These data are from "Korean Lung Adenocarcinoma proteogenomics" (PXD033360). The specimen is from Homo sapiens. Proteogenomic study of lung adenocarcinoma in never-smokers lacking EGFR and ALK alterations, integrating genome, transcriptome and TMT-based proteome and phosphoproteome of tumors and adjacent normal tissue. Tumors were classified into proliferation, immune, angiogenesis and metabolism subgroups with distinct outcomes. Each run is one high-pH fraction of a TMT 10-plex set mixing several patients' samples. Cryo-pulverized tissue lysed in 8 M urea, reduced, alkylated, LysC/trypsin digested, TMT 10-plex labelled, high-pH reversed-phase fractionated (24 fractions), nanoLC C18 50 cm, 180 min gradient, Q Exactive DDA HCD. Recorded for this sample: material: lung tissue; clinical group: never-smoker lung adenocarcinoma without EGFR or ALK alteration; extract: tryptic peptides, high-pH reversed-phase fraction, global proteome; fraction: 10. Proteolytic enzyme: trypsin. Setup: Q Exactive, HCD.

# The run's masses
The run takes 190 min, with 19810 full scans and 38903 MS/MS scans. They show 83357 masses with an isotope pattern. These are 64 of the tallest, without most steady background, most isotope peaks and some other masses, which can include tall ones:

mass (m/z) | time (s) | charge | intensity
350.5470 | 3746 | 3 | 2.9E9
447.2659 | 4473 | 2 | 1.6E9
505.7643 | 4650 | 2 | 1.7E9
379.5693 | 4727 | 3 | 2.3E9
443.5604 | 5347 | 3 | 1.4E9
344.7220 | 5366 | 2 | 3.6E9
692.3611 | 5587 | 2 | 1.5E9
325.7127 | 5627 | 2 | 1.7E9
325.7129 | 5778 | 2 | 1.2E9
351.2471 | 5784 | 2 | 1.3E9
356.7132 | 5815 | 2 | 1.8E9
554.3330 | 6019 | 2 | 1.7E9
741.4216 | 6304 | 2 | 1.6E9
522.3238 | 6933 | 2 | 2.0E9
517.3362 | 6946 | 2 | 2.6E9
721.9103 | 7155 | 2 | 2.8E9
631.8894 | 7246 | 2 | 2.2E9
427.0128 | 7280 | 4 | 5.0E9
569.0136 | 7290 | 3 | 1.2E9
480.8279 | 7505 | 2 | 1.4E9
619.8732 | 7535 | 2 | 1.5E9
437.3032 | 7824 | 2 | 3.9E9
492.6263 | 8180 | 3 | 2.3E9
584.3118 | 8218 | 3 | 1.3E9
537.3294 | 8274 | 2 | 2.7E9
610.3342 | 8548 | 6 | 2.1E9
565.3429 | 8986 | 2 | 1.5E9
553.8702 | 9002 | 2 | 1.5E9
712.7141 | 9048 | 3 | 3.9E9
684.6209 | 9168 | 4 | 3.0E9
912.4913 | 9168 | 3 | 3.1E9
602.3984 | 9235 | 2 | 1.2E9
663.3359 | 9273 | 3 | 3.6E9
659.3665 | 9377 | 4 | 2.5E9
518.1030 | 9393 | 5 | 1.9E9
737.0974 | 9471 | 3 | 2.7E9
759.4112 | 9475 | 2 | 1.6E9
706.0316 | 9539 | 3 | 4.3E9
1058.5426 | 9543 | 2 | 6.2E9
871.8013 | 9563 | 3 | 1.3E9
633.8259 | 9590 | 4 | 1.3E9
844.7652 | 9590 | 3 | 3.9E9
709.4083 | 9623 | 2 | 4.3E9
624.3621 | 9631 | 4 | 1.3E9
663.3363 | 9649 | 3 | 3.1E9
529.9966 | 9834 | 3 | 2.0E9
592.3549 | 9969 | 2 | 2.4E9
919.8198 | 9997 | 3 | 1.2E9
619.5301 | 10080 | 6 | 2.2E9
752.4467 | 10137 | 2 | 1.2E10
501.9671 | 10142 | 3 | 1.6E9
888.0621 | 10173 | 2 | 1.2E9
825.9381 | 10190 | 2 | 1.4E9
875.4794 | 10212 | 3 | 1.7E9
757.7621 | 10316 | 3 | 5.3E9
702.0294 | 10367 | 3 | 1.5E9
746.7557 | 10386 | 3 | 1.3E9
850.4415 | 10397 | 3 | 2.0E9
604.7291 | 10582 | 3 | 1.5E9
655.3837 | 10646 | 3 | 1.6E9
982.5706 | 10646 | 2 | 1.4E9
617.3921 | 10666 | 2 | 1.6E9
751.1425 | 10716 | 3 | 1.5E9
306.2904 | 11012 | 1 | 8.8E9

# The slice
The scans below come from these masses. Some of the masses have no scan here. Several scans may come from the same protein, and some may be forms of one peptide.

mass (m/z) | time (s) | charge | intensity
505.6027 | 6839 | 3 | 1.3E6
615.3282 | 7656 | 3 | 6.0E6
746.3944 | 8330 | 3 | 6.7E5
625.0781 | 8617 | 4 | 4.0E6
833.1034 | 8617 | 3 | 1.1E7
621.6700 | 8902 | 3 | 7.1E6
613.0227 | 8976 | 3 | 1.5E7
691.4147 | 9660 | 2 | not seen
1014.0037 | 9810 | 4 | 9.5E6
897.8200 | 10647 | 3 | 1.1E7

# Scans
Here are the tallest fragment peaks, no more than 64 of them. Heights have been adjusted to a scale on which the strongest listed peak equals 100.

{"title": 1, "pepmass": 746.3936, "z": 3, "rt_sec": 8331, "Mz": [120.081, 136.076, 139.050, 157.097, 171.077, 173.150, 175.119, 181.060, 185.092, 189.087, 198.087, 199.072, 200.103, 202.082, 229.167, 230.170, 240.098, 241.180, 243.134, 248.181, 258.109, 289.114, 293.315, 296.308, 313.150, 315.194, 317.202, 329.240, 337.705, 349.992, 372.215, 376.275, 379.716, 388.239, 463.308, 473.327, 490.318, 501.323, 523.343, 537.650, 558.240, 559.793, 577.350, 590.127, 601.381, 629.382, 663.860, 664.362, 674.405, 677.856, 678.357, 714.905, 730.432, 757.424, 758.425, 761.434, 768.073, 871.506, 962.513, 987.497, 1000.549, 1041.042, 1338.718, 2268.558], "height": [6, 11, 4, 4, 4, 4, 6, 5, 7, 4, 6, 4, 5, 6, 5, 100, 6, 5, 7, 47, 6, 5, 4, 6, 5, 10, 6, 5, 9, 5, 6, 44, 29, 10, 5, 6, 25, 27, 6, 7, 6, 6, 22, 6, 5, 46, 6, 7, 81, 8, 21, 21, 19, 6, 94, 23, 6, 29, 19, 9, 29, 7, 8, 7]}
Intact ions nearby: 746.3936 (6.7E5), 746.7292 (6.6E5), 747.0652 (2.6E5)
Match: (tmt)-SALQELESSTSNSPSNK(tmt) [99%]
Peak assignments:
| m/z | ion |
|---|---|
| 157.097 | internal SP-CO |
| 171.077 | internal ST-H2O |
| 185.092 | internal SP |
| 189.087 | internal ST |
| 202.082 | internal SN |
| 230.170 | tag ion |
| 240.098 | internal QE-H2O |
| 243.134 | internal EL |
| 258.109 | internal QE |
| 289.114 | internal SNS |
| 317.202 | b1 |
| 337.705 | y4++ |
| 372.215 | y5-H2O++ |
| 376.275 | y1 |
| 388.239 | b2 |
| 473.327 | a3 |
| 490.318 | y2 |
| 501.323 | b3 |
| 577.350 | y3 |
| 629.382 | b4 |
| 674.405 | y4 |
| 730.432 | a5 |
| 758.425 | b5 |
| 761.434 | y5 |
| 871.506 | b6 |
| 962.513 | y7 |
| 1000.549 | b7 |

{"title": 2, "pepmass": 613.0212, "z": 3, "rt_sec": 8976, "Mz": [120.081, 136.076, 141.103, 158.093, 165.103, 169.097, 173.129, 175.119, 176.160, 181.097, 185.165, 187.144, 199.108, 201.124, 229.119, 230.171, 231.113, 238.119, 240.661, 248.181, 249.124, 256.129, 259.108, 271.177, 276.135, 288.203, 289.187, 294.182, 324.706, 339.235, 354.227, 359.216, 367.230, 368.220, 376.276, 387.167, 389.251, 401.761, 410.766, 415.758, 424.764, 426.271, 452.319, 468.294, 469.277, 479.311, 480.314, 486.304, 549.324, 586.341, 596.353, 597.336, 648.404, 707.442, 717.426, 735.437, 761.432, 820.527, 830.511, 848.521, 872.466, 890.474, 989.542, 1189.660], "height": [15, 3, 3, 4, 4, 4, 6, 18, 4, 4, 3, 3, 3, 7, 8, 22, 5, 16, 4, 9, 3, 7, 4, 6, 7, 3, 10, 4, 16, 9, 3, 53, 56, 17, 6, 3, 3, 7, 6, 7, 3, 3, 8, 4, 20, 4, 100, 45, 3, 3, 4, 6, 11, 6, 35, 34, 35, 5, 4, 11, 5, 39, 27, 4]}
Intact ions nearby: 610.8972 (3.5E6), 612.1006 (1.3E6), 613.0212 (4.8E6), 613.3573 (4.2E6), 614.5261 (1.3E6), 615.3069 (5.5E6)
Match: (tmt)-HLPASIVEFQPTLR [99%]
Peak assignments:
| m/z | ion |
|---|---|
| 120.081 | immonium F |
| 141.103 | internal PA-CO |
| 158.093 | y1-NH3 |
| 169.097 | internal PA |
| 173.129 | internal SI-CO |
| 175.119 | y1 |
| 181.097 | internal PT-H2O |
| 199.108 | internal PT |
| 201.124 | internal SI |
| 229.119 | internal VE |
| 230.171 | tag ion |
| 238.119 | internal PAS-H2O |
| 240.661 | b2++ |
| 256.129 | internal PAS |
| 271.177 | y2-NH3 |
| 276.135 | internal FQ |
| 288.203 | y2 |
| 289.187 | b3++ |
| 324.706 | b4++ |
| 339.235 | a1 |
| 359.216 | b5-H2O++ |
| 367.230 | b1 |
| 368.220 | b5++ |
| 389.251 | y3 |
| 415.758 | b6-H2O++ |
| 424.764 | b6++ |
| 452.319 | a2 |
| 468.294 | y4-H2O |
| 469.277 | y4-NH3 |
| 480.314 | b2 |
| 486.304 | y4 |
| 596.353 | y5-H2O |
| 597.336 | y5-NH3 |
| 648.404 | b4 |
| 707.442 | a5 |
| 717.426 | b5-H2O |
| 735.437 | b5 |
| 761.432 | y6 |
| 820.527 | a6 |
| 830.511 | b6-H2O |
| 848.521 | b6 |
| 872.466 | y7-H2O |
| 890.474 | y7 |
| 989.542 | y8 |
| 1189.660 | y10 |

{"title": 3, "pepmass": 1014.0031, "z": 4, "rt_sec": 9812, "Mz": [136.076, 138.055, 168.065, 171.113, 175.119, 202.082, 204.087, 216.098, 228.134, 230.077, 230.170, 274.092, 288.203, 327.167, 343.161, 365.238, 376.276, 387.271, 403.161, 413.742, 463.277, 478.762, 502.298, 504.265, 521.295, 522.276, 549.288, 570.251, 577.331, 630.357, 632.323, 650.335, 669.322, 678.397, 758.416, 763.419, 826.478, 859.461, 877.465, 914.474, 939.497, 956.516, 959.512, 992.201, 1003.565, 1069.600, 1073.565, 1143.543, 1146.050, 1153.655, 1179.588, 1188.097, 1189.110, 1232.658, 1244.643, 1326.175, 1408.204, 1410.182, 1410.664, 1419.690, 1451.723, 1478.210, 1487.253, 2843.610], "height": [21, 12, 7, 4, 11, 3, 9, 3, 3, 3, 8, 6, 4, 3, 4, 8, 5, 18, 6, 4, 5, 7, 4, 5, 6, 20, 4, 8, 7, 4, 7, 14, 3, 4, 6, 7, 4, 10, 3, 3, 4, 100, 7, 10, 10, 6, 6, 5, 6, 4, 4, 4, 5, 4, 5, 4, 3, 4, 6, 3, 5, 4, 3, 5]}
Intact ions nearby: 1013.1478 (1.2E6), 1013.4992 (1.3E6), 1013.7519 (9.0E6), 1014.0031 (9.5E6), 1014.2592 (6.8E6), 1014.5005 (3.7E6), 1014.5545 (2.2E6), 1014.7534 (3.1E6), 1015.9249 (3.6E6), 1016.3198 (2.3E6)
Match: (tmt)-EYQLNDSASYYLNDLDRISQSNYIPTQQDVLR at M+2 [98%]
Peak assignments:
| m/z | ion |
|---|---|
| 136.076 | immonium Y |
| 175.119 | y1 |
| 202.082 | internal SN |
| 216.098 | internal SQ |
| 228.134 | internal LN |
| 230.077 | internal ND |
| 230.170 | tag ion |
| 288.203 | y2 |
| 327.167 | internal PTQ |
| 343.161 | internal LND |
| 387.271 | y3 |
| 478.762 | y8++ |
| 502.298 | y4 |
| 504.265 | b2-H2O |
| 522.276 | b2 |
| 570.251 | internal PTQQD |
| 630.357 | y5 |
| 632.323 | b3-H2O |
| 650.335 | b3 |
| 669.322 | internal PTQQDV |
| 758.416 | y6 |
| 763.419 | b4 |
| 859.461 | y7 |
| 877.465 | b5 |
| 939.497 | y8-NH3 |
| 956.516 | y8 |
| 959.512 | y16++ |
| 1069.600 | y9 |
| 1073.565 | y18++ |
| 1179.588 | y20-NH3++ |
| 1188.097 | y20++ |
| 1232.658 | y10 |
| 1244.643 | y21++ |
| 1326.175 | y22++ |
| 1410.182 | b22++ |

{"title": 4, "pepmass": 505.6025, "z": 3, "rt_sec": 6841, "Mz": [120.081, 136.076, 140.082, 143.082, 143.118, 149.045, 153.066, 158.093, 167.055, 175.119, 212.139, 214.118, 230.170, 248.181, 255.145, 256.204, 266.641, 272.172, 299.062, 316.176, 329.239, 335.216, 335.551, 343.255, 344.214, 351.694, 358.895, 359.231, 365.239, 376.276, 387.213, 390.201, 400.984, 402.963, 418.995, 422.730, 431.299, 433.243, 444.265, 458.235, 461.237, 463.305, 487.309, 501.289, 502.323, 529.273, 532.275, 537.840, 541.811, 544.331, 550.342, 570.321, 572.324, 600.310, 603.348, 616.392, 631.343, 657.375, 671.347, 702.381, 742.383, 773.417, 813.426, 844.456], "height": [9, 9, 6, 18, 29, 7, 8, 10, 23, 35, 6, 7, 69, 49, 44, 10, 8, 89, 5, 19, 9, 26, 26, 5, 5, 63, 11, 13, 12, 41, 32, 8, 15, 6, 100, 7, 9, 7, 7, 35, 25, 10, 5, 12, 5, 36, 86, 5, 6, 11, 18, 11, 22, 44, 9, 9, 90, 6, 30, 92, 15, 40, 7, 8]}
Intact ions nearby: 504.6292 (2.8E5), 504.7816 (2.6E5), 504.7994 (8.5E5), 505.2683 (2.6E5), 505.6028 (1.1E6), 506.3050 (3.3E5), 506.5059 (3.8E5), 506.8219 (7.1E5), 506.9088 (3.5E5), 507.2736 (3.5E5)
Match: (tmt)-C(cam)AAVAAAAAAGEPR [99%]
Peak assignments:
| m/z | ion |
|---|---|
| 143.082 | internal AA |
| 158.093 | y1-NH3 |
| 175.119 | y1 |
| 214.118 | internal AAA |
| 230.170 | tag ion |
| 255.145 | y2-NH3 |
| 272.172 | y2 |
| 390.201 | b1 |
| 433.243 | a2 |
| 458.235 | y4 |
| 461.237 | b2 |
| 529.273 | y5 |
| 532.275 | b3 |
| 600.310 | y6 |
| 603.348 | a4 |
| 631.343 | b4 |
| 671.347 | y7 |
| 702.381 | b5 |
| 742.383 | y8 |
| 773.417 | b6 |
| 813.426 | y9 |
| 844.456 | b7 |

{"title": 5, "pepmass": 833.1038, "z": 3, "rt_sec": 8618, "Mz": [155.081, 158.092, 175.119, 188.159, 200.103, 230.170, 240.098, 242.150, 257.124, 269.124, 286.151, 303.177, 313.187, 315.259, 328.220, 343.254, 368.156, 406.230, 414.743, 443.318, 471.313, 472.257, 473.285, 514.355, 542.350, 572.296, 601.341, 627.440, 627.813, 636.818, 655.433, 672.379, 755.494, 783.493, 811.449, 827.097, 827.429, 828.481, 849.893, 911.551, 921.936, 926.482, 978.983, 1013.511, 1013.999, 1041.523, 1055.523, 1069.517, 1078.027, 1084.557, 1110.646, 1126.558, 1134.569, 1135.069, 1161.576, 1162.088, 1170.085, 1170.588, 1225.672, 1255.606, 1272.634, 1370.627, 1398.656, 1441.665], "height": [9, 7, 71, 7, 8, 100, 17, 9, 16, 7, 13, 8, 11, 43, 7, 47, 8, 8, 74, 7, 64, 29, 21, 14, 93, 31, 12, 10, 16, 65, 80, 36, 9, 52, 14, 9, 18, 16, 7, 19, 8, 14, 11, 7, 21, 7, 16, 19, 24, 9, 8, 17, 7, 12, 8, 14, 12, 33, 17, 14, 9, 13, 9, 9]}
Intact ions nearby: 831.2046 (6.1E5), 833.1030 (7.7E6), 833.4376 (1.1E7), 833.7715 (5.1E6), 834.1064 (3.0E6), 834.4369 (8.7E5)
Match: (tmt)-IQALQQQADEAEDRAQGLQR [99%]
Peak assignments:
| m/z | ion |
|---|---|
| 158.092 | y1-NH3 |
| 175.119 | y1 |
| 200.103 | internal QA |
| 230.170 | tag ion |
| 242.150 | internal LQ |
| 257.124 | internal QQ |
| 286.151 | y2-NH3 |
| 303.177 | y2 |
| 313.187 | internal QAL |
| 315.259 | a1 |
| 343.254 | b1 |
| 406.230 | y7-NH3++ |
| 414.743 | y7++ |
| 443.318 | a2 |
| 471.313 | b2 |
| 472.257 | y8++ |
| 473.285 | y4 |
| 514.355 | a3 |
| 542.350 | b3 |
| 572.296 | y10++ |
| 601.341 | y5 |
| 627.440 | a4 |
| 627.813 | y11-H2O++ |
| 636.818 | y11++ |
| 655.433 | b4 |
| 672.379 | y6 |
| 755.494 | a5 |
| 783.493 | b5 |
| 811.449 | y7-NH3 |
| 827.097 | parent-H2O+++ |
| 827.429 | parent-NH3+++ |
| 828.481 | y7 |
| 911.551 | b6 |
| 921.936 | y16++ |
| 926.482 | y8-NH3 |
| 1013.999 | y18++ |
| 1041.523 | b17++ |
| 1055.523 | y9-NH3 |
| 1069.517 | y19-NH3++ |
| 1078.027 | y19++ |
| 1110.646 | b8 |
| 1126.558 | y10-NH3 |
| 1162.088 | b19++ |
| 1225.672 | b9 |
| 1255.606 | y11-NH3 |
| 1272.634 | y11 |
| 1370.627 | y12-NH3 |
| 1441.665 | y13-NH3 |

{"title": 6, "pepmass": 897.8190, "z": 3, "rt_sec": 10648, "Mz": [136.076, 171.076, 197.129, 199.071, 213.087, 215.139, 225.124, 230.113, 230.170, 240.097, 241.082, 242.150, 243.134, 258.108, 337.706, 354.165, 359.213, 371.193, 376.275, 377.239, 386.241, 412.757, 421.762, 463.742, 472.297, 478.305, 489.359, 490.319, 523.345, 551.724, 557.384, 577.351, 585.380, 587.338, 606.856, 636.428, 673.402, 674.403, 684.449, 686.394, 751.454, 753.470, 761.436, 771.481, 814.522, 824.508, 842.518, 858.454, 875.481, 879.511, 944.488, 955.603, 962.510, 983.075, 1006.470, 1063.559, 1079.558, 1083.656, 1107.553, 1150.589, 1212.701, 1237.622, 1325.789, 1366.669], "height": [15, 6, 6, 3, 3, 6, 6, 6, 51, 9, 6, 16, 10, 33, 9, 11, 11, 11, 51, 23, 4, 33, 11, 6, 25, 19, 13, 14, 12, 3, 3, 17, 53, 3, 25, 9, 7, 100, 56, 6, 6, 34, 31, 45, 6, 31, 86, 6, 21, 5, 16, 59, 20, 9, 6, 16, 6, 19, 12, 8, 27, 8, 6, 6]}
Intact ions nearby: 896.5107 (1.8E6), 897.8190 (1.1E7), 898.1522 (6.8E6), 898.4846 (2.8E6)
Compared with scan 1, the neutral mass is about 454.28 Da heavier. The peaks in common include that scan's y1, y2, y3, y4, y4++, y5 and y7. Shifted by that mass: scan 1's b1 to 771.481 (b5 here), b2 to 842.518 (b6 here), b3 to 955.603 (b7 here), b4 to 1083.656 (b8 here), b5 to 1212.701 (b9 here).
Match: (tmt)-ELLVSALQELESSTSNSPSNK(tmt) [99%]
Peak assignments:
| m/z | ion |
|---|---|
| 215.139 | internal EL-CO |
| 225.124 | internal EL-H2O |
| 230.113 | internal QE-CO |
| 230.170 | tag ion |
| 240.097 | internal QE-H2O |
| 242.150 | internal LQ |
| 243.134 | internal EL |
| 258.108 | internal QE |
| 337.706 | y4++ |
| 359.213 | b1 |
| 371.193 | internal LQE |
| 376.275 | y1 |
| 472.297 | b2 |
| 490.319 | y2 |
| 557.384 | a3 |
| 577.351 | y3 |
| 585.380 | b3 |
| 674.403 | y4 |
| 684.449 | b4 |
| 753.470 | b5-H2O |
| 761.436 | y5 |
| 771.481 | b5 |
| 814.522 | a6 |
| 824.508 | b6-H2O |
| 842.518 | b6 |
| 858.454 | y6-NH3 |
| 875.481 | y6 |
| 955.603 | b7 |
| 962.510 | y7 |
| 1063.559 | y8 |
| 1083.656 | b8 |
| 1150.589 | y9 |
| 1212.701 | b9 |
| 1237.622 | y10 |
| 1325.789 | b10 |
| 1366.669 | y11 |

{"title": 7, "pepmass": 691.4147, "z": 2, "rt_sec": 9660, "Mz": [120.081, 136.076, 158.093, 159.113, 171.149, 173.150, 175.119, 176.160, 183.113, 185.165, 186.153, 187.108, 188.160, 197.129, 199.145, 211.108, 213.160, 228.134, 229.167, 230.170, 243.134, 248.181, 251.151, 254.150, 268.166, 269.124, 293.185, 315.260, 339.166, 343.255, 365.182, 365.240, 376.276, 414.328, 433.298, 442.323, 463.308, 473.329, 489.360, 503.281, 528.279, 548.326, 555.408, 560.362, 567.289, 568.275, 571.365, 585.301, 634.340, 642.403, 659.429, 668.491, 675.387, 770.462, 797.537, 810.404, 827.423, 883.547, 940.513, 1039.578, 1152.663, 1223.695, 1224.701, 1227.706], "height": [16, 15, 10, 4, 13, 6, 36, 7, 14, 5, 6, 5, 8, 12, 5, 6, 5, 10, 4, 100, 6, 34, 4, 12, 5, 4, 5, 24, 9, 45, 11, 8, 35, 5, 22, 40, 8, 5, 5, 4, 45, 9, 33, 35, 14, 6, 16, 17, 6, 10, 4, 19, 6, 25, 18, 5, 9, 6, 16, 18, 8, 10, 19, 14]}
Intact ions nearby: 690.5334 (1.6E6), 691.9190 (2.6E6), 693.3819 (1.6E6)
Match: (tmt)-LVILEGELE(-h2o)R [80%]; else (tmt)-LVILEGE(-h2o)LER [10%]
Peak assignments for the leading candidate:
| m/z | ion |
|---|---|
| 158.093 | y1-NH3 |
| 175.119 | y1 |
| 230.170 | tag ion |
| 269.124 | y2-NH3 |
| 315.260 | a1 |
| 343.255 | b1 |
| 414.328 | a2 |
| 442.323 | b2 |
| 528.279 | y4 |
| 555.408 | b3 |
| 567.289 | y5-H2O |
| 568.275 | y5-NH3 |
| 585.301 | y5 |
| 668.491 | b4 |
| 797.537 | b5 |
| 810.404 | y7-NH3 |
| 827.423 | y7 |
| 940.513 | y8 |
| 1039.578 | y9 |

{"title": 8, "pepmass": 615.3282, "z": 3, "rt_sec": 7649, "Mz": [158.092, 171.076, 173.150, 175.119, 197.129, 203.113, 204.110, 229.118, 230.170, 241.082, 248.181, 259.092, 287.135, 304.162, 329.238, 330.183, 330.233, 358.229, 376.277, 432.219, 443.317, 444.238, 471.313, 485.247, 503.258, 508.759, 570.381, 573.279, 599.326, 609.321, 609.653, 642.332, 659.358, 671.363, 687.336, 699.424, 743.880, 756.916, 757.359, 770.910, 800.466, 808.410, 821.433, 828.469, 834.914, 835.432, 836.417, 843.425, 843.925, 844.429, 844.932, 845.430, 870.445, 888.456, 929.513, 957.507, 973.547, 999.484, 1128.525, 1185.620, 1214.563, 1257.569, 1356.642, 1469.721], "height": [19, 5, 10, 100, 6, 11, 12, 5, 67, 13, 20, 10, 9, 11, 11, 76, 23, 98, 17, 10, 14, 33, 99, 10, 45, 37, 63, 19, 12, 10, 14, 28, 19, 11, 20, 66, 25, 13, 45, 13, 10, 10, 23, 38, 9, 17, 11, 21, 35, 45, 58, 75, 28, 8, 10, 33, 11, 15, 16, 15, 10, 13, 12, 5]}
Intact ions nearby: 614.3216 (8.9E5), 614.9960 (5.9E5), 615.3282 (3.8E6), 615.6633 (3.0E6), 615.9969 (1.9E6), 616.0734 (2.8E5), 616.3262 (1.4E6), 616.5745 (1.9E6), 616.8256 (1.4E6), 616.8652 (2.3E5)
Match: (tmt)-QLVEEELDRAQER [99%]
Peak assignments:
| m/z | ion |
|---|---|
| 158.092 | y1-NH3 |
| 175.119 | y1 |
| 229.118 | internal VE |
| 230.170 | tag ion |
| 241.082 | internal EE-H2O |
| 259.092 | internal EE |
| 287.135 | y2-NH3 |
| 304.162 | y2 |
| 330.183 | y5++ |
| 330.233 | a1 |
| 358.229 | b1 |
| 432.219 | y3 |
| 443.317 | a2 |
| 444.238 | y7++ |
| 471.313 | b2 |
| 485.247 | y4-H2O |
| 503.258 | y4 |
| 508.759 | y8++ |
| 570.381 | b3 |
| 573.279 | y9++ |
| 609.321 | parent-H2O+++ |
| 609.653 | parent-NH3+++ |
| 642.332 | y5-NH3 |
| 659.358 | y5 |
| 671.363 | b9++ |
| 687.336 | y11++ |
| 699.424 | b4 |
| 743.880 | y12++ |
| 757.359 | y6-NH3 |
| 770.910 | b11++ |
| 800.466 | a5 |
| 828.469 | b5 |
| 835.432 | b12++ |
| 870.445 | y7-NH3 |
| 929.513 | a6 |
| 957.507 | b6 |
| 999.484 | y8-NH3 |
| 1128.525 | y9-NH3 |
| 1185.620 | b8 |
| 1257.569 | y10-NH3 |
| 1356.642 | y11-NH3 |
| 1469.721 | y12-NH3 |

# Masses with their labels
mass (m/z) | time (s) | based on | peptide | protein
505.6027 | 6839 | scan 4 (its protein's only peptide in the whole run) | (tmt)-C(cam)AAVAAAAAAGEPR | ITPKA (rests on one peptide)
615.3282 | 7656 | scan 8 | (tmt)-QLVEEELDRAQER | TPM4 (or a close relative)
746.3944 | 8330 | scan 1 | (tmt)-SALQELESSTSNSPSNK(tmt) | COG1
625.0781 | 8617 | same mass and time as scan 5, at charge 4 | (tmt)-IQALQQQADEAEDRAQGLQR | TPM4
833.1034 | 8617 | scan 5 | (tmt)-IQALQQQADEAEDRAQGLQR | TPM4
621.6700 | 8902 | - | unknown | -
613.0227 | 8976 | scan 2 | (tmt)-HLPASIVEFQPTLR | COG1
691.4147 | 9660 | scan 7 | (tmt)-LVILEGELE(-h2o)R (site uncertain) | TPM4 (or a close relative)
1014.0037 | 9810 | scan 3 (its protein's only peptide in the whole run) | (tmt)-EYQLNDSASYYLNDLDRISQSNYIPTQQDVLR at M+2 | GNAI3 (rests on one peptide)
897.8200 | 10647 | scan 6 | (tmt)-ELLVSALQELESSTSNSPSNK(tmt) | COG1

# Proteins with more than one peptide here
- Scans 1, 2 and 6: 3 peptides of Conserved oligomeric Golgi complex subunit 1 (COG1, Q8WTW3). These scans cover residues 323-336 and 443-463 of its 980 residues.
- Scans 5, 7 and 8: 3 peptides of Tropomyosin alpha-4 chain (TPM4, P67936). These scans cover residues 14-33, 57-69 and 133-142 of its 248 residues. 2 of the peptides could also come from a close relative.